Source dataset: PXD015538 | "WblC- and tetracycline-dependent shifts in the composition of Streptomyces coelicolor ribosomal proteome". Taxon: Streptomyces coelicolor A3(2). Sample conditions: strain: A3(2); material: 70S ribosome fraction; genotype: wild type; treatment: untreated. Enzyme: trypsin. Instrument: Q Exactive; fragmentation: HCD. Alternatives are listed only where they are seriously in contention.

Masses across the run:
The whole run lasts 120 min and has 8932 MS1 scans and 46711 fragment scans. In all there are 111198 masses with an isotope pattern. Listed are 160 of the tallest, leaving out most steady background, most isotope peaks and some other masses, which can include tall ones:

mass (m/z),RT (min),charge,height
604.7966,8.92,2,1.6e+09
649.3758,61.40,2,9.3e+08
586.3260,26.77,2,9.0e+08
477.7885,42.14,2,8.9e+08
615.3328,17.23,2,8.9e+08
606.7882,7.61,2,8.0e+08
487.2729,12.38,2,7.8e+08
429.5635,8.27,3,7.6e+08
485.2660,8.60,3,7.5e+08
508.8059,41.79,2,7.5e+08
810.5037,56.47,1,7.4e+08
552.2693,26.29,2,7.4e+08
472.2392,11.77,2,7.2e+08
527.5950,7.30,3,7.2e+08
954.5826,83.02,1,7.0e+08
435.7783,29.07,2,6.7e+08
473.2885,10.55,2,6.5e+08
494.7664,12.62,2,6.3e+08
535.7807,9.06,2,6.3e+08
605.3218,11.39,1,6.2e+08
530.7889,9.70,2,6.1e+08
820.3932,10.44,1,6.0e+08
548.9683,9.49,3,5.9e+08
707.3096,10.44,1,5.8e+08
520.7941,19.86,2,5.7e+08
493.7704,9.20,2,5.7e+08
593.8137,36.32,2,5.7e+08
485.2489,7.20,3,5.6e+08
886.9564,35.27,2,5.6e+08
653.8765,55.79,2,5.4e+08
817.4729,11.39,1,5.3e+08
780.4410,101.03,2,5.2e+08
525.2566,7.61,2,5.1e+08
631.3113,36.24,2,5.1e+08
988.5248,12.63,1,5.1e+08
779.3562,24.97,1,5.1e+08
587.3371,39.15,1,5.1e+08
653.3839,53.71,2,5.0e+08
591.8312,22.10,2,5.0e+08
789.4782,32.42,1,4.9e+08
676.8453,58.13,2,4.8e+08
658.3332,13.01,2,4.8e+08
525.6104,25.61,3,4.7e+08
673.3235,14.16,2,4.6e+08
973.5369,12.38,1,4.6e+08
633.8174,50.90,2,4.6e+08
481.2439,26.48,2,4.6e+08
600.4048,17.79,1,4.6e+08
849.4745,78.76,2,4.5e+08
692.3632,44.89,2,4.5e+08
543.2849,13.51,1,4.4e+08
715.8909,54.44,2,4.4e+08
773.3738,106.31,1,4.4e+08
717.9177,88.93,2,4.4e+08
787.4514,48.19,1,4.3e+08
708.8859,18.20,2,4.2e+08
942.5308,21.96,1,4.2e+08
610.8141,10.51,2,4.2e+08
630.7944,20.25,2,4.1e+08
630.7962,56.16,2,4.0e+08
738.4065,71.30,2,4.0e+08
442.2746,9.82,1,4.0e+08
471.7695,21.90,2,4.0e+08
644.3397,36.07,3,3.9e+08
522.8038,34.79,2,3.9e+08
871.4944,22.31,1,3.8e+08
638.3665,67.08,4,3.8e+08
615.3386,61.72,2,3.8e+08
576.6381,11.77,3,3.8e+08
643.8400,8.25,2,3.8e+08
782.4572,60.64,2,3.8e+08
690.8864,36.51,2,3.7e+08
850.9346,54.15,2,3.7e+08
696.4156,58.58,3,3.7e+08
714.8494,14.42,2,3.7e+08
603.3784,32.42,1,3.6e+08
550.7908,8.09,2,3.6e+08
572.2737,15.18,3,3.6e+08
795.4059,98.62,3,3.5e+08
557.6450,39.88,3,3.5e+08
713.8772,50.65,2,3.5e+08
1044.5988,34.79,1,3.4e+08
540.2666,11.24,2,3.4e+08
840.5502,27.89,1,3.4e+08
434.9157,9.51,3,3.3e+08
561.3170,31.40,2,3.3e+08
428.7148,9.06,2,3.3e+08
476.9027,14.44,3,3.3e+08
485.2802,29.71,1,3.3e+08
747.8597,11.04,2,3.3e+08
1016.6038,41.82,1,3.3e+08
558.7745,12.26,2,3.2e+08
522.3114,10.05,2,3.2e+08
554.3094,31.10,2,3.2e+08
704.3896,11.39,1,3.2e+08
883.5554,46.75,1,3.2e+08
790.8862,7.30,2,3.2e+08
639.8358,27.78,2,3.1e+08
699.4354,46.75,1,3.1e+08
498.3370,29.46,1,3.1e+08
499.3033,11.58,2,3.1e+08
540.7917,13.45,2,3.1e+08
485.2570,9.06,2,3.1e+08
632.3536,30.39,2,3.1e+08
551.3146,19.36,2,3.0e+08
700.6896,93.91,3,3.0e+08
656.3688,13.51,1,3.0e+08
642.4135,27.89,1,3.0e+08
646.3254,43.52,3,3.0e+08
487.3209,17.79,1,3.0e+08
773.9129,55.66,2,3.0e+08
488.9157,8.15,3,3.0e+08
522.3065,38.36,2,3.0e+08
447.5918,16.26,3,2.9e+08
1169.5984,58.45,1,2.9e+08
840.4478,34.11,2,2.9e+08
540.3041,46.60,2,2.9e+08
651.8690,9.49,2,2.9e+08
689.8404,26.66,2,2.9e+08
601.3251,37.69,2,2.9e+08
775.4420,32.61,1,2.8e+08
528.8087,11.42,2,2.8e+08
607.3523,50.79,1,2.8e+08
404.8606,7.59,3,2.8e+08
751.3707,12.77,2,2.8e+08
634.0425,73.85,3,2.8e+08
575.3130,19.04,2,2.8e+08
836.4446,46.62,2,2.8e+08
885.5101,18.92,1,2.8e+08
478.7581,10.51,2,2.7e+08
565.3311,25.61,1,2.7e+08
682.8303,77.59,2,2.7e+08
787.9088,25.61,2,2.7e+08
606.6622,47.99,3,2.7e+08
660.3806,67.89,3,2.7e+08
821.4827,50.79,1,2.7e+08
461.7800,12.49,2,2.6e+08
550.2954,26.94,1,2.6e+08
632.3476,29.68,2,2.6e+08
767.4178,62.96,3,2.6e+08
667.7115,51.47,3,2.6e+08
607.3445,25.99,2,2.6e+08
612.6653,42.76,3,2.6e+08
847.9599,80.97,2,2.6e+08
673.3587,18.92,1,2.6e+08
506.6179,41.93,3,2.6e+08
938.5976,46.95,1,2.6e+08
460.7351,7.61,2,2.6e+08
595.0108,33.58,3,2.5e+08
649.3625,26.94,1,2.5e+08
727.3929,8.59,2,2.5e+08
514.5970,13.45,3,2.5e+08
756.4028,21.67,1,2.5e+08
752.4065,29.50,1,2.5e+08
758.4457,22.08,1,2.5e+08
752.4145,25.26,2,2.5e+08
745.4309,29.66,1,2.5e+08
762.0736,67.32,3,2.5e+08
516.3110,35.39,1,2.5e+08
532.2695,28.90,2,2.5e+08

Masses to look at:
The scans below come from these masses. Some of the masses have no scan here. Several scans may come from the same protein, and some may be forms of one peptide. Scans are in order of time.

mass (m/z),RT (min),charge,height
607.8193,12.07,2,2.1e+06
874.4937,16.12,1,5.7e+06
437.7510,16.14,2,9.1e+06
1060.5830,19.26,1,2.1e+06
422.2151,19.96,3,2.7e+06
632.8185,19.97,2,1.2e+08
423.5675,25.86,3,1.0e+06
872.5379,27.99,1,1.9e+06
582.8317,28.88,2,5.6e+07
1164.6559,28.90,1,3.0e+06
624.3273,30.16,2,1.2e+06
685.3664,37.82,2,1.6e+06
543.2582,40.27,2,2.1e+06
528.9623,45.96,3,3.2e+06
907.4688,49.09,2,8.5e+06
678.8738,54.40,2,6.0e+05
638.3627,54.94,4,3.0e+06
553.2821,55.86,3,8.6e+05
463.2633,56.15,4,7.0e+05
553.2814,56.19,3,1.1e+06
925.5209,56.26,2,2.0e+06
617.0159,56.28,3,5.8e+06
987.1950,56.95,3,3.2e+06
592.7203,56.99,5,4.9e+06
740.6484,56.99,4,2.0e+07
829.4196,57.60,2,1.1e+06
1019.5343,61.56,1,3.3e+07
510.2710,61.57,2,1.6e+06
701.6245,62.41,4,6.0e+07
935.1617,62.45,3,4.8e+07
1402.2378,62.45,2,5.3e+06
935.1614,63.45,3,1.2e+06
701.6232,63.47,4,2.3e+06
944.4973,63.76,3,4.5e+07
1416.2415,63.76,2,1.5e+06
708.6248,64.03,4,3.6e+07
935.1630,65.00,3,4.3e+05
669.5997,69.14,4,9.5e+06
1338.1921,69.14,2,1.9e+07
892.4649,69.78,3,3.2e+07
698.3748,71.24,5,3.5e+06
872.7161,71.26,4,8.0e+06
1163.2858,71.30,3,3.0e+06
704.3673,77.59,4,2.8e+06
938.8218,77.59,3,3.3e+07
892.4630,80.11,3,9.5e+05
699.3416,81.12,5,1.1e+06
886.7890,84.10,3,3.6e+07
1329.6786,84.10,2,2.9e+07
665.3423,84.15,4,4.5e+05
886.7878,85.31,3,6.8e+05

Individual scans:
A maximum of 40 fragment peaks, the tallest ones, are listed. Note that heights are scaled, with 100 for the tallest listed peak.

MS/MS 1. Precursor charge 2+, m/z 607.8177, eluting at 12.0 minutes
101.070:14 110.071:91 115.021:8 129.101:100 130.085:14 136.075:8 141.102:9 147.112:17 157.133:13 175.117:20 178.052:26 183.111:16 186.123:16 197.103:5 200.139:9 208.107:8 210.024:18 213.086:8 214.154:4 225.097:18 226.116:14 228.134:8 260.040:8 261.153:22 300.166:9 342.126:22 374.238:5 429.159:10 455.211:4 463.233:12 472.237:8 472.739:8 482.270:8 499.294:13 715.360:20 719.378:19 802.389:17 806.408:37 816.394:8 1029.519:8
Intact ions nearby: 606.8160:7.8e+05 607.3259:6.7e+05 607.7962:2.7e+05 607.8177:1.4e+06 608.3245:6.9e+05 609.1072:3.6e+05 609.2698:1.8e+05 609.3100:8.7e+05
Putative IDs:
- GKNLSPDEINK	99%
Protein: Lipoprotein (SCO4328, Q9KXM9)
Peak assignments: y1 = 147.112, y2 = 261.153, y3 = 374.238, y6 = 715.360, y7 = 802.389, y9 = 1029.519, b2 = 186.123, b3 = 300.166, y1-H2O = 129.101, y1-NH3 = 130.085, b5-H2O = 482.270

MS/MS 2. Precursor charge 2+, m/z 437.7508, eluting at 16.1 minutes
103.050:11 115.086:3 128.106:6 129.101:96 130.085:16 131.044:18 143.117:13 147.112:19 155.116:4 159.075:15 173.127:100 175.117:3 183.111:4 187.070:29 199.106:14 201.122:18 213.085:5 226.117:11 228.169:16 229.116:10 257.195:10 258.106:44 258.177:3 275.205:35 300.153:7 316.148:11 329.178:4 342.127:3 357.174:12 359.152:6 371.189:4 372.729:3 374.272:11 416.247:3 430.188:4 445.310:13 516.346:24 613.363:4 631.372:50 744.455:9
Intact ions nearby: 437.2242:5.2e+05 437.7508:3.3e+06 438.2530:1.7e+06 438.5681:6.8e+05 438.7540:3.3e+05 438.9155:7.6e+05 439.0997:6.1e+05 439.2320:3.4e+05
Putative IDs:
- [+43.0058]-SLDAAVKK	90%
Protein: Small ribosomal subunit protein uS15 (rpsO, O86655)
Peak assignments: y1 = 147.112, y2 = 275.205, y3 = 374.272, y4 = 445.310, y5 = 516.346, y6 = 631.372, y7 = 744.455, y7(2+) = 372.729, b1 = 131.044, b3 = 359.152, b4 = 430.188, y1-H2O = 129.101, y1-NH3 = 130.085, y2-H2O = 257.195, y2-NH3 = 258.177, y6-H2O = 613.363, b2-H2O = 226.117, a1 = 103.050, internal DAA = 258.106, internal LDA = 300.153, internal DAAV = 357.174, internal LDAA = 371.189

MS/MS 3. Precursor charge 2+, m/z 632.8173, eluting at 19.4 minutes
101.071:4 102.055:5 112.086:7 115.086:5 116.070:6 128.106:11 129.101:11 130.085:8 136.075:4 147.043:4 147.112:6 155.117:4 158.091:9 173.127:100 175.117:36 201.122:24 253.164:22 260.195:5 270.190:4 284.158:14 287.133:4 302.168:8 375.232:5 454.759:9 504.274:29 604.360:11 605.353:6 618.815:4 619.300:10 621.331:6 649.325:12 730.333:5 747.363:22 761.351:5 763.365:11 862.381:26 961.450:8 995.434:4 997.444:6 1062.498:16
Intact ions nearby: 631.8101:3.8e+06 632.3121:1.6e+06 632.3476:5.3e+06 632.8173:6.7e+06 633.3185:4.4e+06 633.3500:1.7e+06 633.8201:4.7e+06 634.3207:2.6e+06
Putative IDs:
- SITVDQDETVR via the M+2 peak	99%
Protein: Lipoprotein (SCO4328, Q9KXM9)
Peak assignments: y1 = 175.117, y3 = 375.232, y4 = 504.274, y5 = 619.300, y6 = 747.363, y7 = 862.381, y8 = 961.450, y9 = 1062.498, b2 = 201.122, b3 = 302.168, y1-NH3 = 158.091, y6-NH3 = 730.333, b3-H2O = 284.158, a2 = 173.127, imm Q = 101.071, imm E = 102.055, imm R-NH3 = 112.086

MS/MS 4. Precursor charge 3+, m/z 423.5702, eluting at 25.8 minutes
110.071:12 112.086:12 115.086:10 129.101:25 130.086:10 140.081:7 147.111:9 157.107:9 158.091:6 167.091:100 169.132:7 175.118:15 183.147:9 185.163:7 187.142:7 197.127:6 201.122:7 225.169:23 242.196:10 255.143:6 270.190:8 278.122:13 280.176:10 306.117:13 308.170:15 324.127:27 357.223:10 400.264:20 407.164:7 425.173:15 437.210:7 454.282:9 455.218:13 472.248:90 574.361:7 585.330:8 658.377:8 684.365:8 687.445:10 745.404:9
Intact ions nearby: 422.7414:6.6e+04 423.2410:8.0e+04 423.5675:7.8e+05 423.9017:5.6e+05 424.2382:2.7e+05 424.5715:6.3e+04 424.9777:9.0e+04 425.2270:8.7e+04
Putative IDs:
- RISDLTEH[+57.0215]LK	35%
Protein: Small ribosomal subunit protein uS15 (rpsO, O86655), if the peptide is right
Peak assignments: y1 = 147.111, y5 = 684.365, b2 = 270.190, b3 = 357.223, b4 = 472.248, b5 = 585.330, y1-H2O = 129.101, y1-NH3 = 130.086, b4-NH3 = 455.218, a2 = 242.196, internal TEH[+57.0215]-H2O = 407.164, internal TEH[+57.0215] = 425.173, internal EH[+57.0215]L = 437.210, imm H = 110.071, imm R-NH3 = 112.086

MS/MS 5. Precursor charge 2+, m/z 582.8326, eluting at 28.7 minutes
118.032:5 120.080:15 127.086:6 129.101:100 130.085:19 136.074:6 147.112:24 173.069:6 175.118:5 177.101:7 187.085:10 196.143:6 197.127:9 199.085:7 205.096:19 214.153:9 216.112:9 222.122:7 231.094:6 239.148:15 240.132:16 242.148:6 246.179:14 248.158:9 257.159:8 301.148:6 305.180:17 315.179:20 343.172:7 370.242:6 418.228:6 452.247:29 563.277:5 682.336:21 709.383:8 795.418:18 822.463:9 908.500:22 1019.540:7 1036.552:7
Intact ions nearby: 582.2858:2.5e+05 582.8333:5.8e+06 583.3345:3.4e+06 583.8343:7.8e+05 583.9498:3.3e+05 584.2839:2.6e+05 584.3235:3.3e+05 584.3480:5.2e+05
Putative IDs:
- KQIITEFGTK	99%
Protein: Small ribosomal subunit protein uS15 (rpsO, O86655)
Peak assignments: y1 = 147.112, y2 = 248.158, y3 = 305.180, y4 = 452.247, y6 = 682.336, y7 = 795.418, y8 = 908.500, y9 = 1036.552, b2 = 257.159, b3 = 370.242, y1-H2O = 129.101, y1-NH3 = 130.085, y5-H2O = 563.277, y9-NH3 = 1019.540, b2-H2O = 239.148, b2-NH3 = 240.132, internal FG-CO = 177.101, internal FG = 205.096, internal QI-CO = 214.153, internal TE = 231.094, internal QI = 242.148, imm F = 120.080

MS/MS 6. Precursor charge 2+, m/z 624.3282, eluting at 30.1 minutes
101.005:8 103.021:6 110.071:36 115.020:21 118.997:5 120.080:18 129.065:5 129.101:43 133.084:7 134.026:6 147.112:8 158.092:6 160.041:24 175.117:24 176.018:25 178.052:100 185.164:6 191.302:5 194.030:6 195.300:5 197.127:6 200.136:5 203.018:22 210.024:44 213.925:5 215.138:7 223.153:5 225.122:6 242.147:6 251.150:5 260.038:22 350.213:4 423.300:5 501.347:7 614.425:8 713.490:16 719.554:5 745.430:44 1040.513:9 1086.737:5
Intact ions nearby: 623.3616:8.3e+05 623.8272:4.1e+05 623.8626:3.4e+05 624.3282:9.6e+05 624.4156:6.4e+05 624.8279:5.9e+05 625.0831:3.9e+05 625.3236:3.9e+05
Putative IDs: no reliable match

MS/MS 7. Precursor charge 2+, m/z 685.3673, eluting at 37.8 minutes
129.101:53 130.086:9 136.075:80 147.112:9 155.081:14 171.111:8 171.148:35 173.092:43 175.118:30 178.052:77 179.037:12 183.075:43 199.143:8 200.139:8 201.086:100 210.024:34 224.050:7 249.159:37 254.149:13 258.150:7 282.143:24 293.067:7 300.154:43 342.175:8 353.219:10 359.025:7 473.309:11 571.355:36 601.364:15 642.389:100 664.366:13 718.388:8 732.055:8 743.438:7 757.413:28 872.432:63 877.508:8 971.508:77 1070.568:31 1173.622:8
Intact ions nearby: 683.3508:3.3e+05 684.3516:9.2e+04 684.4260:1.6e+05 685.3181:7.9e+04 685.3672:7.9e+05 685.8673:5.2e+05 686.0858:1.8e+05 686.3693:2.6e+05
Putative IDs:
- EAVVVDDAPTVVR	99%
Protein: 1-deoxy-D-xylulose-5-phosphate synthase 2 (dxs2, Q8CJP7)
Peak assignments: y1 = 175.118, y5 = 571.355, y6 = 642.389, y7 = 757.413, y8 = 872.432, y9 = 971.508, y10 = 1070.568, b2 = 201.086, b3 = 300.154, b2-H2O = 183.075, b3-H2O = 282.143, a2 = 173.092, internal AV = 171.111, internal VV-CO = 171.148, internal VV = 199.143

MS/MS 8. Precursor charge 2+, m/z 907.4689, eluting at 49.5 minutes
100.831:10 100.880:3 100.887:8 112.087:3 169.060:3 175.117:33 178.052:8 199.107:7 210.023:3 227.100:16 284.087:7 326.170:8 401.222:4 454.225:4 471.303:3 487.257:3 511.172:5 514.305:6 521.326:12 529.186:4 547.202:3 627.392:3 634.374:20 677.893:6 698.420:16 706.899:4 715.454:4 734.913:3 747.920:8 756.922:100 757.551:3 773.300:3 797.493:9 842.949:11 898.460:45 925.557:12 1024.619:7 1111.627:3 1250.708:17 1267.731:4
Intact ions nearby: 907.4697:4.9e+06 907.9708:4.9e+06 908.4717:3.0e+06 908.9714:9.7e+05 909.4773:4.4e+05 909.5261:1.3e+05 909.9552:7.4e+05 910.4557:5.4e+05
Putative IDs:
- EGDTGSPEVQVALLSRR	90%
Protein: Small ribosomal subunit protein uS15 (rpsO, O86655)
Peak assignments: y1 = 175.117, y6 = 715.454, y9(2+) = 521.326, y11 = 1267.731, y11(2+) = 634.374, y12(2+) = 677.893, y14(2+) = 756.922, y16(2+) = 842.949, b6 = 547.202, b8 = 773.300, y3-NH3 = 401.222, y4-NH3 = 514.305, y5-NH3 = 627.392, y6-NH3 = 698.420, y7-NH3 = 797.493, y8-NH3 = 925.557, y9-NH3 = 1024.619, y11-NH3 = 1250.708, y14-H2O(2+) = 747.920, b2-H2O = 169.060, b3-H2O = 284.087, b6-H2O = 529.186, precursor-H2O(2+) = 898.460, internal PE-CO = 199.107, internal PE = 227.100, internal PEV = 326.170, internal PEVQ = 454.225, imm R-NH3 = 112.087

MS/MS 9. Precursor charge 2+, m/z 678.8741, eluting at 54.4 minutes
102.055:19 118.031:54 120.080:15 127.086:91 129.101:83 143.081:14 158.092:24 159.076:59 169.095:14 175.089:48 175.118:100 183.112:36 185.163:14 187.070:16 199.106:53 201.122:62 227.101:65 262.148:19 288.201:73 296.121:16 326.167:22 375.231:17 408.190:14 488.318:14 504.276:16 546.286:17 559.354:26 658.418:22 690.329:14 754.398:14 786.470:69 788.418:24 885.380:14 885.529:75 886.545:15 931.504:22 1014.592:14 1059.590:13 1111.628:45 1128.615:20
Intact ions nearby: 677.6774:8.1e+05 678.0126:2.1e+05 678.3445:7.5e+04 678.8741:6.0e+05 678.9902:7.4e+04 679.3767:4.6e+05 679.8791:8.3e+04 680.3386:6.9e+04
Putative IDs:
- TGSPEVQVALLSR	99%
Protein: Small ribosomal subunit protein uS15 (rpsO, O86655)
Peak assignments: y1 = 175.118, y2 = 262.148, y3 = 375.231, y4 = 488.318, y5 = 559.354, y6 = 658.418, y7 = 786.470, y8 = 885.529, y9 = 1014.592, y10 = 1111.628, b2 = 159.076, y1-NH3 = 158.092, internal PEV = 326.167, imm E = 102.055

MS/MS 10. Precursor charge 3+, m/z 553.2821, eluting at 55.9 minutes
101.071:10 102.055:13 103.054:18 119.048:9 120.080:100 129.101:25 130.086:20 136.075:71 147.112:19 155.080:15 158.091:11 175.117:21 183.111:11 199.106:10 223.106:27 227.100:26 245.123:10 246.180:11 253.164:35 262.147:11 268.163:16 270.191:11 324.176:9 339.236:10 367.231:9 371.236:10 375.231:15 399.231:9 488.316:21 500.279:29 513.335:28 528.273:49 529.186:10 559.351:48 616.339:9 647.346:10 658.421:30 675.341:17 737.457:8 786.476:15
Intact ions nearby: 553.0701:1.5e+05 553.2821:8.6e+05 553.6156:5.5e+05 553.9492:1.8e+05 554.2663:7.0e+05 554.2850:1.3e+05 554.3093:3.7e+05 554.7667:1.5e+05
Relative to scan 9, the neutral mass is about 301.09 Da heavier. Recurring here: scan 9's y1, y2, y3, y4, y5, y6 and y7.
Putative IDs:
- EGDTGSPEVQVALLSR	90%
Protein: Small ribosomal subunit protein uS15 (rpsO, O86655)
Peak assignments: y1 = 175.117, y2 = 262.147, y3 = 375.231, y4 = 488.316, y5 = 559.351, y6 = 658.421, y7 = 786.476, y1-NH3 = 158.091, y2-NH3 = 245.123, b6-H2O = 529.186, a1 = 102.055, imm Q = 101.071

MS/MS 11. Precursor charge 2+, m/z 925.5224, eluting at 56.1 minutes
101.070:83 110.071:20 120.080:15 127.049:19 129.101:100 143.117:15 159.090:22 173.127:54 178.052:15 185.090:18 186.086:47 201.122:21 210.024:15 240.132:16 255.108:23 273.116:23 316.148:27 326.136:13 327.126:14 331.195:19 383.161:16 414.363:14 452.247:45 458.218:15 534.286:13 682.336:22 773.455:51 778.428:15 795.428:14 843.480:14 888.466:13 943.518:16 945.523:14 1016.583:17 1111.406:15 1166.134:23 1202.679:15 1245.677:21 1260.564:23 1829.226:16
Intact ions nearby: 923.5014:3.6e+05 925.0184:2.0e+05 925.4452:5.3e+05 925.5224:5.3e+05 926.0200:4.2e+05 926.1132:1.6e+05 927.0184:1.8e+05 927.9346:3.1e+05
Putative IDs:
- SLDAAVKKQIITEFGTK via the M+1 peak	85%
Protein: Small ribosomal subunit protein uS15 (rpsO, O86655)
Peak assignments: y4 = 452.247, y6 = 682.336, b2 = 201.122, b3 = 316.148, b5 = 458.218, y1-H2O = 129.101, a2 = 173.127, imm Q = 101.070, imm F = 120.080

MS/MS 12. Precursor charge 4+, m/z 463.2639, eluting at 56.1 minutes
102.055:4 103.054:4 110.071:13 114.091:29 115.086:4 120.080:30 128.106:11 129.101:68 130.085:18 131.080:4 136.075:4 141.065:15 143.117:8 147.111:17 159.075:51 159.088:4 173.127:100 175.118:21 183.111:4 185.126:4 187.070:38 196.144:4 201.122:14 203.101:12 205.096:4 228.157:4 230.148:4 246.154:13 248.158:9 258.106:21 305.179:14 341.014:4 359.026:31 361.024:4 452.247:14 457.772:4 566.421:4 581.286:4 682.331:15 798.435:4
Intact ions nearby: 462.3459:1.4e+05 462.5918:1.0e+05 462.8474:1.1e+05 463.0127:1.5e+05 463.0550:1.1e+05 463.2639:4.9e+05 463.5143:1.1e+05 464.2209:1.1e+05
Putative IDs:
- SLDAAVKKQIITEFGTK via the M+1 peak	90%
Protein: Small ribosomal subunit protein uS15 (rpsO, O86655)
Peak assignments: y1 = 147.111, y2 = 248.158, y3 = 305.179, y4 = 452.247, y5 = 581.286, y6 = 682.331, b2 = 201.122, y1-H2O = 129.101, y1-NH3 = 130.085, y2-H2O = 230.148, b2-H2O = 183.111, a2 = 173.127, internal DAA = 258.106, imm E = 102.055, imm F = 120.080

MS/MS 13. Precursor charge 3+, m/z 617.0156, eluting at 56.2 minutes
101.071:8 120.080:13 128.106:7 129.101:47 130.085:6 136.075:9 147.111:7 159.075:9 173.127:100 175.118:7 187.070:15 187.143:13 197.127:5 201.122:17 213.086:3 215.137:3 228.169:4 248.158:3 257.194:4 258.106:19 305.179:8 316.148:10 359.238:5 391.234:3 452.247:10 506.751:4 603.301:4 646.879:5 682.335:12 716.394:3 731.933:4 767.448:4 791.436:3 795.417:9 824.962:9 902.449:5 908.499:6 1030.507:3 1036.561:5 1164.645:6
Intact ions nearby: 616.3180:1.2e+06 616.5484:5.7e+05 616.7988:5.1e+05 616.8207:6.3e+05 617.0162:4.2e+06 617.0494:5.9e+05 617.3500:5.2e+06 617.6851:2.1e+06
Compared with scan 5, the neutral mass is about 684.37 Da heavier. Shared peaks include scan 5's y1, y2, y3, y4, y6, y7, y8 and y9.
Putative IDs:
- SLDAAVKKQIITEFGTK	99%
Protein: Small ribosomal subunit protein uS15 (rpsO, O86655)
Peak assignments: y1 = 147.111, y2 = 248.158, y3 = 305.179, y4 = 452.247, y6 = 682.335, y7 = 795.417, y8 = 908.499, y9 = 1036.561, y10 = 1164.645, y11(2+) = 646.879, y13(2+) = 731.933, y14(2+) = 767.448, y15(2+) = 824.962, b2 = 201.122, b3 = 316.148, y1-H2O = 129.101, y1-NH3 = 130.085, a2 = 173.127, internal GT = 159.075, internal DA = 187.070, internal IT-CO = 187.143, internal IT-H2O = 197.127, internal IT = 215.137, internal VK = 228.169, internal KK = 257.194, internal DAA = 258.106, imm Q = 101.071, imm F = 120.080

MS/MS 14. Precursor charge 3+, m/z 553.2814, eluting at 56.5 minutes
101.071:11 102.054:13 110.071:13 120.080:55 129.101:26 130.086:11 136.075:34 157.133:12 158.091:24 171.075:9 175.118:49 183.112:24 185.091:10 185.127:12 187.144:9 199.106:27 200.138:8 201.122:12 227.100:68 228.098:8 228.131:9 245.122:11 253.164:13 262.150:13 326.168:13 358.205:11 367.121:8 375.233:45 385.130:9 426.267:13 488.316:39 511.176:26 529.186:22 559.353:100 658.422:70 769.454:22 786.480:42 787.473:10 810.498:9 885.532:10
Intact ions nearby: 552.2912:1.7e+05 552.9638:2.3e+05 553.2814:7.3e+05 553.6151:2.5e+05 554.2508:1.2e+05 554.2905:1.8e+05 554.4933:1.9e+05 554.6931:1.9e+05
The same precursor as scan 10. The peaks in common include that scan's y1, y2, y3, y4, y5, y6 and y7.
Putative IDs:
- EGDTGSPEVQVALLSR	90%
Protein: Small ribosomal subunit protein uS15 (rpsO, O86655)
Peak assignments: y1 = 175.118, y2 = 262.150, y3 = 375.233, y4 = 488.316, y5 = 559.353, y6 = 658.422, y7 = 786.480, y1-NH3 = 158.091, y2-NH3 = 245.122, y3-NH3 = 358.205, y7-NH3 = 769.454, b4-H2O = 385.130, b6-H2O = 529.186, a1 = 102.054, internal AL-CO = 157.133, internal LS-H2O = 183.112, internal SP = 185.091, internal AL = 185.127, internal PE-CO = 199.106, internal VQ-CO = 200.138, internal LS = 201.122, internal PE = 227.100, internal VQ = 228.131, internal PEV = 326.168, imm Q = 101.071

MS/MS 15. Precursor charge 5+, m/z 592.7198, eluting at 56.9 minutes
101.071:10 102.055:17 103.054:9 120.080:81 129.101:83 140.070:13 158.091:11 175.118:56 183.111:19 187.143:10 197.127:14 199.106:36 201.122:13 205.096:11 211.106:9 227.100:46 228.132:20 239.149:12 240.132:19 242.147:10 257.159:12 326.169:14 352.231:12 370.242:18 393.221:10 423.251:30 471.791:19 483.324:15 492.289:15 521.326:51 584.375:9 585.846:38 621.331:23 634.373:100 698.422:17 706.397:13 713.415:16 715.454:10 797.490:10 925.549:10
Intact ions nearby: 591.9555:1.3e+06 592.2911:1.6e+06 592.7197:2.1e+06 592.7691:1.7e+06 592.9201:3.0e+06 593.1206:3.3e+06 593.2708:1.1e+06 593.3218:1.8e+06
Against scan 8, the neutral mass is about 1145.64 Da heavier. Shared peaks include scan 8's y1, y6, y9(2+) and y11(2+).
Putative IDs:
- KQIITEFGTKEGDTGSPEVQVALLSRR	90%
Protein: Small ribosomal subunit protein uS15 (rpsO, O86655)
Peak assignments: y1 = 175.118, y6 = 715.454, y8(2+) = 471.791, y9(2+) = 521.326, y10(2+) = 585.846, y11(2+) = 634.373, y11(3+) = 423.251, y13(2+) = 706.397, b2 = 257.159, b3 = 370.242, b4 = 483.324, b5 = 584.375, b6 = 713.415, y1-NH3 = 158.091, y6-NH3 = 698.422, y7-NH3 = 797.490, y8-NH3 = 925.549, b2-H2O = 239.149, b2-NH3 = 240.132, b2-H2O(2+) = 120.080, b3-H2O = 352.231, internal LS-H2O = 183.111, internal PE-CO = 199.106, internal LS = 201.122, internal FG = 205.096, internal PE = 227.100, internal VQ = 228.132, internal QI = 242.147, internal PEV = 326.169, imm Q = 101.071, imm E = 102.055

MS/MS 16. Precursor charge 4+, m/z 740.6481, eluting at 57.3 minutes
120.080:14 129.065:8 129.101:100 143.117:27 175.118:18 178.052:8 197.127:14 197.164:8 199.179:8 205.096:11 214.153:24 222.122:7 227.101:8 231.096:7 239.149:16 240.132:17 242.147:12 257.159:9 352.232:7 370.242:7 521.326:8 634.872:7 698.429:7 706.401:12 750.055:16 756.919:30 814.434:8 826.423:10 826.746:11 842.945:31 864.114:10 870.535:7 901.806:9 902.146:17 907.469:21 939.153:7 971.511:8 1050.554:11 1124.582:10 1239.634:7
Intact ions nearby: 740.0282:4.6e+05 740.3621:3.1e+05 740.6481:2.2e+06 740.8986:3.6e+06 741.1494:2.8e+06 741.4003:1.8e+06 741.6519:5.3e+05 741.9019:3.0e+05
The same neutral mass as scan 15, at another charge and at about the same time. Recurring here: scan 15's b2, b3, y1, y9(2+) and y13(2+).
Putative IDs:
- KQIITEFGTKEGDTGSPEVQVALLSRR	90%
Protein: Small ribosomal subunit protein uS15 (rpsO, O86655)
Peak assignments: y1 = 175.118, y9(2+) = 521.326, y13(2+) = 706.401, y14(2+) = 756.919, y15(2+) = 814.434, y16(2+) = 842.945, y17(2+) = 907.469, y18(2+) = 971.511, y20(2+) = 1050.554, y23(3+) = 826.423, y24(3+) = 864.114, y25(3+) = 901.806, b2 = 257.159, b3 = 370.242, y6-NH3 = 698.429, b2-H2O = 239.149, b2-NH3 = 240.132, b2-H2O(2+) = 120.080, b3-H2O = 352.232, internal FG = 205.096, internal QI-CO = 214.153, internal PE = 227.101, internal TE = 231.096, internal QI = 242.147, y25(3+) isotope = 902.146

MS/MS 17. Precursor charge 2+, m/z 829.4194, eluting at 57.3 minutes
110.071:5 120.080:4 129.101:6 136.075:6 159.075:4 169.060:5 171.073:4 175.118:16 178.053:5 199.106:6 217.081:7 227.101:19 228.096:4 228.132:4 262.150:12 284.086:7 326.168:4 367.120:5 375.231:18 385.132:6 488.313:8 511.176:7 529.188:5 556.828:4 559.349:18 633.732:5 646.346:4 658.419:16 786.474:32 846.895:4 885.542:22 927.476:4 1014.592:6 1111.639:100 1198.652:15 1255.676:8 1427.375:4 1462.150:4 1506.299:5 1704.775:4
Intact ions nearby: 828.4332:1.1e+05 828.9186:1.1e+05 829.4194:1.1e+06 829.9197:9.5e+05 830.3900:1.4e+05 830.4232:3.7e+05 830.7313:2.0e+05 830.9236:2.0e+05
Same neutral mass as scan 10, in a different charge state. Shared peaks include that scan's y1, y2, y3, y4, y5, y6 and y7.
Putative IDs:
- EGDTGSPEVQVALLSR	99%
Protein: Small ribosomal subunit protein uS15 (rpsO, O86655)
Peak assignments: y1 = 175.118, y2 = 262.150, y3 = 375.231, y4 = 488.313, y5 = 559.349, y6 = 658.419, y7 = 786.474, y8 = 885.542, y9 = 1014.592, y10 = 1111.639, y11 = 1198.652, y12 = 1255.676, b2-H2O = 169.060, b3-H2O = 284.086, b4-H2O = 385.132, b6-H2O = 529.188, a2 = 159.075, internal PE-CO = 199.106, internal DT = 217.081, internal PE = 227.101, internal VQ = 228.132, internal PEV = 326.168

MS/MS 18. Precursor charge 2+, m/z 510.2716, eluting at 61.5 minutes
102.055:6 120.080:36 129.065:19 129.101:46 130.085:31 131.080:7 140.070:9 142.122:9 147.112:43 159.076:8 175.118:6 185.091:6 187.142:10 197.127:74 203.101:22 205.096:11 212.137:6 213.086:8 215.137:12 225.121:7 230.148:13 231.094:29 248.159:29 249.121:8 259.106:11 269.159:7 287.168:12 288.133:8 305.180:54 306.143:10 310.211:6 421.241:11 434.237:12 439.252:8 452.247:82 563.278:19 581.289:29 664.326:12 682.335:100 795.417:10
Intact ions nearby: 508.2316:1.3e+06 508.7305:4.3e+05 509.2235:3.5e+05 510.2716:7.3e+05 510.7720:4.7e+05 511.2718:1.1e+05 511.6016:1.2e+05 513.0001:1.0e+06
Against scan 5, the neutral mass is about 145.12 Da lighter. Shared peaks include that scan's y1, y2, y3, y4, y6 and y7. Moved by the same mass: scan 5's b3 to 225.121 (b2 here).
Putative IDs:
- [-17.0265]-QIITEFGTK	99%
Protein: Small ribosomal subunit protein uS15 (rpsO, O86655)
Peak assignments: y1 = 147.112, y2 = 248.159, y3 = 305.180, y4 = 452.247, y5 = 581.289, y6 = 682.335, y7 = 795.417, b2 = 225.121, b4 = 439.252, y1-H2O = 129.101, y1-NH3 = 130.085, y2-H2O = 230.148, y3-H2O = 287.168, y4-H2O = 434.237, y5-H2O = 563.278, y6-H2O = 664.326, b4-H2O = 421.241, a2 = 197.127, a3 = 310.211, internal GT-CO = 131.080, internal GT = 159.076, internal IT-CO = 187.142, internal TE-CO = 203.101, internal FG = 205.096, internal TE-H2O = 213.086, internal IT = 215.137, internal TE = 231.094, internal FGT-H2O = 288.133, internal FGT = 306.143, imm E = 102.055, imm F = 120.080

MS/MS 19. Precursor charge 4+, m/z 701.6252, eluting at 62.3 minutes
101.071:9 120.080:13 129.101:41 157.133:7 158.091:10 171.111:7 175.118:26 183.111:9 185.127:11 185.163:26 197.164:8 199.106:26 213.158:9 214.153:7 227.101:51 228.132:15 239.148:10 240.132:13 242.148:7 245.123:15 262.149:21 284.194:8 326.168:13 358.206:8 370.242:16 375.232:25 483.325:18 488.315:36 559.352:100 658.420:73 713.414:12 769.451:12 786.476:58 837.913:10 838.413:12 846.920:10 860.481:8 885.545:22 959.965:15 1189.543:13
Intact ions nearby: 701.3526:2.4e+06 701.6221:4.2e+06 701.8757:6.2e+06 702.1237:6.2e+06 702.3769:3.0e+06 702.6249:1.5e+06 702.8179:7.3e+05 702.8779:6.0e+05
Compared with scan 15, this peptide measures about 156.09 Da lighter. The peaks in common include that scan's b3, b4, b6 and y1. Shifted by that mass: that scan's y6 to 559.352 (y5 here).
Putative IDs:
- KQIITEFGTKEGDTGSPEVQVALLSR	99%
Protein: Small ribosomal subunit protein uS15 (rpsO, O86655)
Peak assignments: y1 = 175.118, y2 = 262.149, y3 = 375.232, y4 = 488.315, y5 = 559.352, y6 = 658.420, y7 = 786.476, y8 = 885.545, b3 = 370.242, b4 = 483.325, b6 = 713.414, b7 = 860.481, b16(2+) = 846.920, b18(2+) = 959.965, y1-NH3 = 158.091, y2-NH3 = 245.123, y3-NH3 = 358.206, y7-NH3 = 769.451, b2-H2O = 239.148, b2-NH3 = 240.132, b2-H2O(2+) = 120.080, b16-H2O(2+) = 837.913, b16-NH3(2+) = 838.413, internal AL-CO = 157.133, internal VA = 171.111, internal AL = 185.127, internal PE-CO = 199.106, internal QI-CO = 214.153, internal PE = 227.101, internal VQ = 228.132, internal QI = 242.148, internal VAL = 284.194, internal PEV = 326.168, imm Q = 101.071

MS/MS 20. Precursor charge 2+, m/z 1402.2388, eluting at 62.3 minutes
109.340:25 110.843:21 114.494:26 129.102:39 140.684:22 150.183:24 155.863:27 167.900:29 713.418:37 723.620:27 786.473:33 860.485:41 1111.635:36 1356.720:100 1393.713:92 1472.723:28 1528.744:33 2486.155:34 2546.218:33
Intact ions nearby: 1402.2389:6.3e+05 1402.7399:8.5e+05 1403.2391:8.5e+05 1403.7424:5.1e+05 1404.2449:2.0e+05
Same neutral mass as scan 19, at another charge and at about the same time. Shared peaks include that scan's b6, b7 and y7.
Putative IDs:
- KQIITEFGTKEGDTGSPEVQVALLSR	60%
Protein: Small ribosomal subunit protein uS15 (rpsO, O86655), if the peptide is right
Peak assignments: y7 = 786.473, y10 = 1111.635, b6 = 713.418, b7 = 860.485, precursor-NH3(2+) = 1393.713

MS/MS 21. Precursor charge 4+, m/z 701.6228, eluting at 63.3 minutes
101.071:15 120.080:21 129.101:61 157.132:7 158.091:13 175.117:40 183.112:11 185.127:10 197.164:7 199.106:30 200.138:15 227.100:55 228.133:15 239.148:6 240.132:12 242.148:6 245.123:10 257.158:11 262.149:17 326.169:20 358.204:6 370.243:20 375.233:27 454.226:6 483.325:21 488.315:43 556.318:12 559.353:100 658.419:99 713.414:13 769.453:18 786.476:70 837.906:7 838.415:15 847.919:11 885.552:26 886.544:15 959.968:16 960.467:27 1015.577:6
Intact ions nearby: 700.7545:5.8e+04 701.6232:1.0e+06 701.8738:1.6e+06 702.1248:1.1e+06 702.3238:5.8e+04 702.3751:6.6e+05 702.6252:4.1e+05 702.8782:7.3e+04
The same precursor as scan 19. Recurring here: scan 19's y1, y2, y3, y4, y5, y6, y7 and y8.
Putative IDs:
- KQIITEFGTKEGDTGSPEVQVALLSR	99%
Protein: Small ribosomal subunit protein uS15 (rpsO, O86655)
Peak assignments: y1 = 175.117, y2 = 262.149, y3 = 375.233, y4 = 488.315, y5 = 559.353, y6 = 658.419, y7 = 786.476, y8 = 885.552, y10(2+) = 556.318, b2 = 257.158, b3 = 370.243, b4 = 483.325, b6 = 713.414, b18(2+) = 959.968, y1-NH3 = 158.091, y2-NH3 = 245.123, y3-NH3 = 358.204, y7-NH3 = 769.453, b2-H2O = 239.148, b2-NH3 = 240.132, b2-H2O(2+) = 120.080, b16-H2O(2+) = 837.906, b16-NH3(2+) = 838.415, internal AL-CO = 157.132, internal AL = 185.127, internal PE-CO = 199.106, internal VQ-CO = 200.138, internal PE = 227.100, internal VQ = 228.133, internal QI = 242.148, internal PEV = 326.169, internal PEVQ = 454.226, imm Q = 101.071, b18(2+) isotope = 960.467

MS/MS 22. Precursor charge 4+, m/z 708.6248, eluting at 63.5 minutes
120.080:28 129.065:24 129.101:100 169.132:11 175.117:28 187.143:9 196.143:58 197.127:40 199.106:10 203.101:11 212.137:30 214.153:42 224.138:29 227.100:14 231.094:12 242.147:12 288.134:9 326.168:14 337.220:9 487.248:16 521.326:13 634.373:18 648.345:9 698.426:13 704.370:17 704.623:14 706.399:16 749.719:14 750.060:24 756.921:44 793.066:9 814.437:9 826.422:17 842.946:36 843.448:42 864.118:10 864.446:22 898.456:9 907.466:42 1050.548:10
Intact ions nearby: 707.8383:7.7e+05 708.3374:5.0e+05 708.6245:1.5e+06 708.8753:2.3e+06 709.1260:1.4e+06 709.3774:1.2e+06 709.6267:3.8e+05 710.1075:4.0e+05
Against scan 15, the neutral mass is about 128.09 Da lighter. Shared peaks include that scan's y1, y9(2+), y11(2+) and y13(2+). Shifted by that mass: scan 15's b3 to 242.147 (b2 here).
Putative IDs:
- QIITEFGTKEGDTGSPEVQVALLSRR	90%
Protein: Small ribosomal subunit protein uS15 (rpsO, O86655)
Peak assignments: y1 = 175.117, y9(2+) = 521.326, y11(2+) = 634.373, y13(2+) = 706.399, y14(2+) = 756.921, y15(2+) = 814.437, y16(2+) = 842.946, y17(2+) = 907.466, y20(2+) = 1050.548, y21(3+) = 749.719, y23(3+) = 826.422, y24(3+) = 864.118, b2 = 242.147, y6-NH3 = 698.426, y17-H2O(2+) = 898.456, b2-H2O = 224.138, b3-H2O = 337.220, a2 = 214.153, precursor-NH3(4+) = 704.370, internal PE-CO = 199.106, internal TE-CO = 203.101, internal PE = 227.100, internal TE = 231.094, internal PEV = 326.168, imm F = 120.080, precursor-NH3(4+) isotope = 704.623, y21(3+) isotope = 750.060, y16(2+) isotope = 843.448, y24(3+) isotope = 864.446

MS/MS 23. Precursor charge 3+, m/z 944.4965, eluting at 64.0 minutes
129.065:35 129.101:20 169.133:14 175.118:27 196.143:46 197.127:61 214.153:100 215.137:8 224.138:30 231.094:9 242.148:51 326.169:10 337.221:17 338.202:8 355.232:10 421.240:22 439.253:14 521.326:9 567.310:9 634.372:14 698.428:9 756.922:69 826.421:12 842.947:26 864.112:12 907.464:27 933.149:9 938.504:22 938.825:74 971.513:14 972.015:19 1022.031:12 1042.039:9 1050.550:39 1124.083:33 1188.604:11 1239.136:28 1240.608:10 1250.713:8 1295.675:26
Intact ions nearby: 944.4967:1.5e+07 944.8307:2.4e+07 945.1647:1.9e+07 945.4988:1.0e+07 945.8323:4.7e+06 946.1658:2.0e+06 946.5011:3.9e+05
The same neutral mass as scan 22, in a different charge state. Recurring here: that scan's y9(2+), y11(2+), y14(2+), y16(2+), y17(2+), y20(2+), y23(3+) and y24(3+).
Putative IDs:
- QIITEFGTKEGDTGSPEVQVALLSRR	99%
Protein: Small ribosomal subunit protein uS15 (rpsO, O86655)
Peak assignments: y1 = 175.118, y9(2+) = 521.326, y11(2+) = 634.372, y14(2+) = 756.922, y16(2+) = 842.947, y17(2+) = 907.464, y18(2+) = 971.513, y19(2+) = 1022.031, y20(2+) = 1050.550, y21(2+) = 1124.083, y22(2+) = 1188.604, y23(2+) = 1239.136, y23(3+) = 826.421, y24(2+) = 1295.675, y24(3+) = 864.112, b2 = 242.148, b3 = 355.232, y6-NH3 = 698.428, y11-NH3 = 1250.713, y20-NH3(2+) = 1042.039, b2-H2O = 224.138, b3-H2O = 337.221, b3-NH3 = 338.202, b4-NH3 = 439.253, b5-H2O = 567.310, a2 = 214.153, precursor-NH3(3+) = 938.825, internal IT-H2O = 197.127, internal IT = 215.137, internal TE = 231.094, internal PEV = 326.169, y18(2+) isotope = 972.015

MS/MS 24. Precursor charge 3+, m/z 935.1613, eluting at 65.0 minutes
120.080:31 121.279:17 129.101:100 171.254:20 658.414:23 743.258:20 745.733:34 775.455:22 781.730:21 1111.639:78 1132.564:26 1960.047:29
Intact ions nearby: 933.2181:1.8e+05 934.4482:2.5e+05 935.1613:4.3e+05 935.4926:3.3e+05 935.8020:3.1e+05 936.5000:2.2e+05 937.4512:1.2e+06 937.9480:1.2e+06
Putative IDs:
- KQIITEFGTKEGDTGSPEVQVALLSR	60%
Protein: Small ribosomal subunit protein uS15 (rpsO, O86655), if the peptide is right
Peak assignments: y6 = 658.414, y10 = 1111.639, b2-H2O(2+) = 120.080

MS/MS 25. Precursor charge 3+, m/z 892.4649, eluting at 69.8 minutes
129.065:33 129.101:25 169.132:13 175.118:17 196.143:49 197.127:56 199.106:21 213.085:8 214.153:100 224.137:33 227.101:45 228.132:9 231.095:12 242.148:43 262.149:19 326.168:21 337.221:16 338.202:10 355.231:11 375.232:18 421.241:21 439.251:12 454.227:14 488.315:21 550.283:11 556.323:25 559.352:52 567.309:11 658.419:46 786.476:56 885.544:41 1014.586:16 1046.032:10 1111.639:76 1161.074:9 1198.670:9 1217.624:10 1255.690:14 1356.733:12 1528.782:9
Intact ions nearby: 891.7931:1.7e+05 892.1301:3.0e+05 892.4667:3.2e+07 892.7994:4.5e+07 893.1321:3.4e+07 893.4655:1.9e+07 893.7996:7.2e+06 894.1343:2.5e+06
Relative to scan 21, this peptide measures about 128.09 Da lighter. Shared peaks include that scan's y2, y3, y4, y5, y6, y7, y8 and y10(2+). Shifted by that mass: scan 21's b3 to 242.148 (b2 here), b4 to 355.231 (b3 here).
Putative IDs:
- QIITEFGTKEGDTGSPEVQVALLSR	99%
Protein: Small ribosomal subunit protein uS15 (rpsO, O86655)
Peak assignments: y1 = 175.118, y2 = 262.149, y3 = 375.232, y4 = 488.315, y5 = 559.352, y6 = 658.419, y7 = 786.476, y8 = 885.544, y9 = 1014.586, y10 = 1111.639, y10(2+) = 556.323, y11 = 1198.670, y12 = 1255.690, y13 = 1356.733, y15 = 1528.782, y20(2+) = 1046.032, y22(2+) = 1161.074, y23(2+) = 1217.624, b2 = 242.148, b3 = 355.231, b2-H2O = 224.137, b3-H2O = 337.221, b3-NH3 = 338.202, b4-NH3 = 439.251, b5-H2O = 567.309, a2 = 214.153, internal PE-CO = 199.106, internal TE-H2O = 213.085, internal PE = 227.101, internal VQ = 228.132, internal TE = 231.095, internal PEV = 326.168, internal PEVQ = 454.227

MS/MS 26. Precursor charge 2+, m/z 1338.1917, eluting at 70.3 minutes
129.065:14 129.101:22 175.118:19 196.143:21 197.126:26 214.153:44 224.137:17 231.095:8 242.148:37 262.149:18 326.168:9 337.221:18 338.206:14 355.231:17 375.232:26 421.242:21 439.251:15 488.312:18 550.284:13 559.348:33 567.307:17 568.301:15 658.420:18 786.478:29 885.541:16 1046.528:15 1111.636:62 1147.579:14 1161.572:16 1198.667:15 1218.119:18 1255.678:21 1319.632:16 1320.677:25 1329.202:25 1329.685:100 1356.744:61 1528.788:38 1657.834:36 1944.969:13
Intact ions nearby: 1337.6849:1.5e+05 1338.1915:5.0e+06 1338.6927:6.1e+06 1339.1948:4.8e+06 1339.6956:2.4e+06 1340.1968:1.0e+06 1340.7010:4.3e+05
Same neutral mass as scan 25, at another charge. Recurring here: that scan's y6, y7, y8, y10, y11, y12, y13 and y15.
Putative IDs:
- QIITEFGTKEGDTGSPEVQVALLSR	99%
Protein: Small ribosomal subunit protein uS15 (rpsO, O86655)
Peak assignments: y1 = 175.118, y2 = 262.149, y3 = 375.232, y4 = 488.312, y5 = 559.348, y6 = 658.420, y7 = 786.478, y8 = 885.541, y10 = 1111.636, y11 = 1198.667, y12 = 1255.678, y13 = 1356.744, y15 = 1528.788, y16 = 1657.834, b2 = 242.148, b3 = 355.231, b10 = 1147.579, b12 = 1319.632, b2-H2O = 224.137, b3-H2O = 337.221, b3-NH3 = 338.206, b4-NH3 = 439.251, b5-H2O = 567.307, b5-NH3 = 568.301, a2 = 214.153, precursor-NH3(2+) = 1329.685, internal TE = 231.095, internal PEV = 326.168

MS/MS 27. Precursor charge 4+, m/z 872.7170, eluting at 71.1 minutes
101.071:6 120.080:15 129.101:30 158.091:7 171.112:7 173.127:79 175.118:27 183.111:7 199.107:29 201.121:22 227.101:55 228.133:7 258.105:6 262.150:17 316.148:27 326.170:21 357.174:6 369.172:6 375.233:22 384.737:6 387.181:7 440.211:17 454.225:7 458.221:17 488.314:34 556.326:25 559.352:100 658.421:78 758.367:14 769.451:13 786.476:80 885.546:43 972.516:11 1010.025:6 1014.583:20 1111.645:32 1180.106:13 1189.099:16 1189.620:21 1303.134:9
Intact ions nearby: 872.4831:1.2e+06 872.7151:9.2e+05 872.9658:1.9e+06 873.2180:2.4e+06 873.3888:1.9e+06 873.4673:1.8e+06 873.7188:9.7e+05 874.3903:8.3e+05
Relative to scan 19, this peptide measures about 684.37 Da heavier. The peaks in common include that scan's y1, y2, y3, y4, y5, y6, y7 and y8. Moved by the same mass, divided by the ion's charge: scan 19's b16(2+) to 1189.099 (b23(2+) here).
Putative IDs:
- SLDAAVKKQIITEFGTKEGDTGSPEVQVALLSR	90%
Protein: Small ribosomal subunit protein uS15 (rpsO, O86655)
Peak assignments: y1 = 175.118, y2 = 262.150, y3 = 375.233, y4 = 488.314, y5 = 559.352, y6 = 658.421, y7 = 786.476, y8 = 885.546, y9 = 1014.583, y10 = 1111.645, y10(2+) = 556.326, b2 = 201.121, b3 = 316.148, b4 = 387.181, b5 = 458.221, b23(2+) = 1189.099, y1-NH3 = 158.091, y7-NH3 = 769.451, y7-H2O(2+) = 384.737, b2-H2O = 183.111, b4-H2O = 369.172, b5-H2O = 440.211, b23-H2O(2+) = 1180.106, a2 = 173.127, internal AV = 171.112, internal PE-CO = 199.107, internal PE = 227.101, internal VQ = 228.133, internal DAA = 258.105, internal PEV = 326.170, internal EVQ = 357.174, internal PEVQ = 454.225, imm Q = 101.071, imm F = 120.080

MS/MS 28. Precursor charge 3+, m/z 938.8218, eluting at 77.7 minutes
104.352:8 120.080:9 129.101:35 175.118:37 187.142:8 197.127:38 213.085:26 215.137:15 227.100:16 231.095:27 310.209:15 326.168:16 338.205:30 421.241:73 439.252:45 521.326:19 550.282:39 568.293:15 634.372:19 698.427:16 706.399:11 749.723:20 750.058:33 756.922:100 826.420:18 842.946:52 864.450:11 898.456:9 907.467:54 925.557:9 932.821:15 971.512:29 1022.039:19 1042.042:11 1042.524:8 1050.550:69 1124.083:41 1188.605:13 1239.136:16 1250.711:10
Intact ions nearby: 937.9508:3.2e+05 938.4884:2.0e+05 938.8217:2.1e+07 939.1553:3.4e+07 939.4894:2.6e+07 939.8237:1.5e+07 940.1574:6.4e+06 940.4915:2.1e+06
Compared with scan 23, the neutral mass is about 17.02 Da lighter. The peaks in common include that scan's y17(2+), y18(2+), y19(2+), y20(2+), y21(2+), y22(2+), y23(2+) and y23(3+). Moved by the same mass: that scan's b3 to 338.205.
Putative IDs:
- [-17.0265]-QIITEFGTKEGDTGSPEVQVALLSRR	99%
Protein: Small ribosomal subunit protein uS15 (rpsO, O86655)
Peak assignments: y1 = 175.118, y9(2+) = 521.326, y11(2+) = 634.372, y13(2+) = 706.399, y14(2+) = 756.922, y16(2+) = 842.946, y17(2+) = 907.467, y18(2+) = 971.512, y19(2+) = 1022.039, y20(2+) = 1050.550, y21(2+) = 1124.083, y22(2+) = 1188.605, y23(2+) = 1239.136, y23(3+) = 826.420, b3 = 338.205, b4 = 439.252, b5 = 568.293, y6-NH3 = 698.427, y8-NH3 = 925.557, y11-NH3 = 1250.711, y17-H2O(2+) = 898.456, y20-NH3(2+) = 1042.042, b4-H2O = 421.241, b5-H2O = 550.282, a2 = 197.127, a3 = 310.209, precursor-H2O(3+) = 932.821, internal IT-CO = 187.142, internal TE-H2O = 213.085, internal IT = 215.137, internal PE = 227.100, internal TE = 231.095, internal PEV = 326.168, imm F = 120.080

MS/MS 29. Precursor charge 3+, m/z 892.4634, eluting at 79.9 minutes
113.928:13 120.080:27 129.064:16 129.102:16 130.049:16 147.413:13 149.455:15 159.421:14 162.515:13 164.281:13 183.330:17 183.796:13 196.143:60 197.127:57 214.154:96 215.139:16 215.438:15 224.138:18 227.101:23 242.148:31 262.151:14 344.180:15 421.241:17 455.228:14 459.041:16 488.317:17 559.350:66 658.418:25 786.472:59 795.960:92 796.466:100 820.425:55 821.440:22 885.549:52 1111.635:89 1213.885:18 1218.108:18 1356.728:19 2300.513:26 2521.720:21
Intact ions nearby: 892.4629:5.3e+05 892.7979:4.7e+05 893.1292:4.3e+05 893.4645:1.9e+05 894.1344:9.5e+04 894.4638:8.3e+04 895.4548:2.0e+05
The same neutral mass as scan 26, at another charge, but 10 min later. The peaks in common include scan 26's y2, y4, y5, y6, y7, y8, y10 and y13.
Putative IDs:
- QIITEFGTKEGDTGSPEVQVALLSR	90%
Protein: Small ribosomal subunit protein uS15 (rpsO, O86655)
Peak assignments: y2 = 262.151, y4 = 488.317, y5 = 559.350, y6 = 658.418, y7 = 786.472, y8 = 885.549, y10 = 1111.635, y13 = 1356.728, b2 = 242.148, y16-H2O(2+) = 820.425, b2-H2O = 224.138, a2 = 214.154, internal IT-H2O = 197.127, internal IT = 215.139, internal PE = 227.101, internal ITE = 344.180, imm F = 120.080

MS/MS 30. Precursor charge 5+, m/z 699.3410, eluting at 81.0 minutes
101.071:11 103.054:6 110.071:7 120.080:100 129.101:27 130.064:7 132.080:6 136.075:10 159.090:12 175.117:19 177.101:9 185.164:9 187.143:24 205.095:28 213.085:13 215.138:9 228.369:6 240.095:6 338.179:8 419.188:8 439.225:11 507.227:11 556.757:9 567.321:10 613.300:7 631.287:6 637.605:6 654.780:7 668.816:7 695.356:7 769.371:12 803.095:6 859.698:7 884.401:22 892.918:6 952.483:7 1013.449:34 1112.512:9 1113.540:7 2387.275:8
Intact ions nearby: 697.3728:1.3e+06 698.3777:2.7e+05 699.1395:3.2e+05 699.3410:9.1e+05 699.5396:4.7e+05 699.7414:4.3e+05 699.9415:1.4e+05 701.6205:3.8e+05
Putative IDs:
- FGVDPDIADKHWTILMNGQQLVEDSDKTYR via the M+1 peak	80%
- FGVDPDIADKHWTILMN[+0.9840]GQQLVEDSDKTYR	5%
Protein: Lipoprotein (SCO4328, Q9KXM9)
Peak assignments, assuming the first: y1 = 175.117, y2 = 338.179, y3 = 439.225, y4 = 567.321, y6 = 769.371, y7 = 884.401, y8 = 1013.449, y8(2+) = 507.227, y9 = 1112.512, y9(2+) = 556.757, y10(2+) = 613.300, b2 = 205.095, b4 = 419.188, y11-NH3(2+) = 668.816, a2 = 177.101, internal TI-CO = 187.143, internal DP = 213.085, internal TI = 215.138, imm Q = 101.071, imm H = 110.071, imm F = 120.080, imm Y = 136.075, imm W = 159.090

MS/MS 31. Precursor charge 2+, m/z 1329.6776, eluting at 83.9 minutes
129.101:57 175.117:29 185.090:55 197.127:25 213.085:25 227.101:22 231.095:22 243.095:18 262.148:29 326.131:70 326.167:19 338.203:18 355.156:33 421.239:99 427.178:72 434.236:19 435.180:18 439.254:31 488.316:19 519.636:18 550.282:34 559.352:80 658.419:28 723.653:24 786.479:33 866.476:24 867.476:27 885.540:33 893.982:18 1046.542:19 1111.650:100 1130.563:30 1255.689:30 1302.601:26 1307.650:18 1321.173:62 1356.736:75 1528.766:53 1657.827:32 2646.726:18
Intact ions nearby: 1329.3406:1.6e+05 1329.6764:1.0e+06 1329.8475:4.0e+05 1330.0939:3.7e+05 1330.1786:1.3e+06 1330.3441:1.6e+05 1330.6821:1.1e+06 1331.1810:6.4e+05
Compared with scan 29, the neutral mass is about 17.03 Da lighter. The peaks in common include that scan's y2, y4, y5, y6, y7, y8, y10 and y13.
Putative IDs:
- [-17.0265]-QIITEFGTKEGDTGSPEVQVALLSR	99%
Protein: Small ribosomal subunit protein uS15 (rpsO, O86655)
Peak assignments: y1 = 175.117, y2 = 262.148, y4 = 488.316, y5 = 559.352, y6 = 658.419, y7 = 786.479, y8 = 885.540, y10 = 1111.650, y12 = 1255.689, y13 = 1356.736, y15 = 1528.766, y16 = 1657.827, b3 = 338.203, b4 = 439.254, b10 = 1130.563, b12 = 1302.601, b4-H2O = 421.239, b5-H2O = 550.282, a2 = 197.127, precursor-NH3(2+) = 1321.173, internal SP = 185.090, internal TE-H2O = 213.085, internal PE = 227.101, internal TE = 231.095, internal PEV = 326.167, internal FGTK = 434.236

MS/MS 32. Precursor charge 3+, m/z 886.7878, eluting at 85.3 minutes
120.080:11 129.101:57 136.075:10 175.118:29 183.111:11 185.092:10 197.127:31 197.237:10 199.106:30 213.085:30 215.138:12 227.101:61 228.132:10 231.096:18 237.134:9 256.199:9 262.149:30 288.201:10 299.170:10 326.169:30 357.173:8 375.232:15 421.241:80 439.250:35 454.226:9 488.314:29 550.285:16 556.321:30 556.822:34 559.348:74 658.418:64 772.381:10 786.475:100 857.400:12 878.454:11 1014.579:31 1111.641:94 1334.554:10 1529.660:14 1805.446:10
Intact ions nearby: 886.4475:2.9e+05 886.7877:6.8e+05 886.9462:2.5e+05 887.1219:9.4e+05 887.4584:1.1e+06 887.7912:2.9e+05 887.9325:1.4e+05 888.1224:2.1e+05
The same neutral mass as scan 31, in a different charge state. The peaks in common include that scan's b4, y1, y2, y4, y5, y6, y7 and y10.
Putative IDs:
- [-17.0265]-QIITEFGTKEGDTGSPEVQVALLSR	90%
Protein: Small ribosomal subunit protein uS15 (rpsO, O86655)
Peak assignments: y1 = 175.118, y2 = 262.149, y3 = 375.232, y4 = 488.314, y5 = 559.348, y6 = 658.418, y7 = 786.475, y9 = 1014.579, y10 = 1111.641, y10(2+) = 556.321, b4 = 439.250, b7 = 772.381, b4-H2O = 421.241, b5-H2O = 550.285, a2 = 197.127, internal SP = 185.092, internal PE-CO = 199.106, internal TE-H2O = 213.085, internal IT = 215.138, internal PE = 227.101, internal VQ = 228.132, internal TE = 231.096, internal QVA = 299.170, internal PEV = 326.169, internal EVQ = 357.173, internal PEVQ = 454.226, imm F = 120.080, y10(2+) isotope = 556.822

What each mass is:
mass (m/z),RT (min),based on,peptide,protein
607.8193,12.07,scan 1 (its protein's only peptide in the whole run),GKNLSPDEINK,Lipoprotein (Q9KXM9) (rests on one peptide)
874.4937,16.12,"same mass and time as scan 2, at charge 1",[+43.0058]-SLDAAVKK,rpsO
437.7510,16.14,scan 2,[+43.0058]-SLDAAVKK,rpsO
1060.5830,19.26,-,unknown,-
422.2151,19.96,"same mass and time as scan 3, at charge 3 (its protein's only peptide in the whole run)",SITVDQDETVR via the M+2 peak,Lipoprotein (Q9KXM9) (rests on one peptide)
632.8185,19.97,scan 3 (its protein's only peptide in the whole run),SITVDQDETVR via the M+2 peak,Lipoprotein (Q9KXM9) (rests on one peptide)
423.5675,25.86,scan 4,RISDLTEH[+57.0215]LK (only a guess),"rpsO, if the peptide is right"
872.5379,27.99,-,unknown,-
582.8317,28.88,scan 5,KQIITEFGTK,rpsO
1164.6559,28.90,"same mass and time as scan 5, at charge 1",KQIITEFGTK,rpsO
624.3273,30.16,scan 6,unknown,-
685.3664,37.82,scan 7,EAVVVDDAPTVVR,dxs2
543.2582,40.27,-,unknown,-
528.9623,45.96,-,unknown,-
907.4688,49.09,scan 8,EGDTGSPEVQVALLSRR,rpsO
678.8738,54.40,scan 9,TGSPEVQVALLSR,rpsO
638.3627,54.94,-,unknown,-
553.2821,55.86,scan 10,EGDTGSPEVQVALLSR,rpsO
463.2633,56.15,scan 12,SLDAAVKKQIITEFGTK via the M+1 peak,rpsO
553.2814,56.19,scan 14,EGDTGSPEVQVALLSR,rpsO
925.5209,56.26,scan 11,SLDAAVKKQIITEFGTK via the M+1 peak,rpsO
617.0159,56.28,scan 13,SLDAAVKKQIITEFGTK,rpsO
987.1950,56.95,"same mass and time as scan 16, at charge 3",KQIITEFGTKEGDTGSPEVQVALLSRR,rpsO
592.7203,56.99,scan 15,KQIITEFGTKEGDTGSPEVQVALLSRR,rpsO
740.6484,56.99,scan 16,KQIITEFGTKEGDTGSPEVQVALLSRR,rpsO
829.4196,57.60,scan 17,EGDTGSPEVQVALLSR,rpsO
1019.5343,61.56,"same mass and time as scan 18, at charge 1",[-17.0265]-QIITEFGTK,rpsO
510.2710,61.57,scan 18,[-17.0265]-QIITEFGTK,rpsO
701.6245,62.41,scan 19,KQIITEFGTKEGDTGSPEVQVALLSR,rpsO
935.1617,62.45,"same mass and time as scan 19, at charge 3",KQIITEFGTKEGDTGSPEVQVALLSR,rpsO
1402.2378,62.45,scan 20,KQIITEFGTKEGDTGSPEVQVALLSR (uncertain),"rpsO, if the peptide is right"
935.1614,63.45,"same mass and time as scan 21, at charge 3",KQIITEFGTKEGDTGSPEVQVALLSR,rpsO
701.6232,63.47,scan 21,KQIITEFGTKEGDTGSPEVQVALLSR,rpsO
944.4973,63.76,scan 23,QIITEFGTKEGDTGSPEVQVALLSRR,rpsO
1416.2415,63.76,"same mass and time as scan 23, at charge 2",QIITEFGTKEGDTGSPEVQVALLSRR,rpsO
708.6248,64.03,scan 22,QIITEFGTKEGDTGSPEVQVALLSRR,rpsO
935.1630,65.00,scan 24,KQIITEFGTKEGDTGSPEVQVALLSR (uncertain),"rpsO, if the peptide is right"
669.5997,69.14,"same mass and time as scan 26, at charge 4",QIITEFGTKEGDTGSPEVQVALLSR,rpsO
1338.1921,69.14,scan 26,QIITEFGTKEGDTGSPEVQVALLSR,rpsO
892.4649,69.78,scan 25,QIITEFGTKEGDTGSPEVQVALLSR,rpsO
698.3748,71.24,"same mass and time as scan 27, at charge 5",SLDAAVKKQIITEFGTKEGDTGSPEVQVALLSR,rpsO
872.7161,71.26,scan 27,SLDAAVKKQIITEFGTKEGDTGSPEVQVALLSR,rpsO
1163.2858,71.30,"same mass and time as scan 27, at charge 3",SLDAAVKKQIITEFGTKEGDTGSPEVQVALLSR,rpsO
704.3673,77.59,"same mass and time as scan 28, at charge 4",[-17.0265]-QIITEFGTKEGDTGSPEVQVALLSRR,rpsO
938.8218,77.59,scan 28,[-17.0265]-QIITEFGTKEGDTGSPEVQVALLSRR,rpsO
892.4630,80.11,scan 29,QIITEFGTKEGDTGSPEVQVALLSR,rpsO
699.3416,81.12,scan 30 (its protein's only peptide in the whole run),FGVDPDIADKHWTILMNGQQLVEDSDKTYR via the M+1 peak (uncertain),Lipoprotein (Q9KXM9) (rests on one peptide)
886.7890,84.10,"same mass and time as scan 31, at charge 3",[-17.0265]-QIITEFGTKEGDTGSPEVQVALLSR,rpsO
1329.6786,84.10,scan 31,[-17.0265]-QIITEFGTKEGDTGSPEVQVALLSR,rpsO
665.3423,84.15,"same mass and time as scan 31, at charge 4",[-17.0265]-QIITEFGTKEGDTGSPEVQVALLSR,rpsO
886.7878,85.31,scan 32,[-17.0265]-QIITEFGTKEGDTGSPEVQVALLSR,rpsO

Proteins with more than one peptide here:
- Scans 1, 3 and 30: 3 peptides of Lipoprotein (SCO4328, Q9KXM9). These scans cover residues 49-59 and 68-108 of its 154 residues.
- Scans 2, 5, 8, 9, 10, 11, 12, 13, 14, 15, 16, 17, 18, 19, 21, 22, 23, 25, 26, 27, 28, 29, 31 and 32: 12 peptides of Small ribosomal subunit protein uS15 (rpsO, O86655). These scans cover residues 2-35 of its 95 residues. Scans 4, 20 and 24 may belong here too.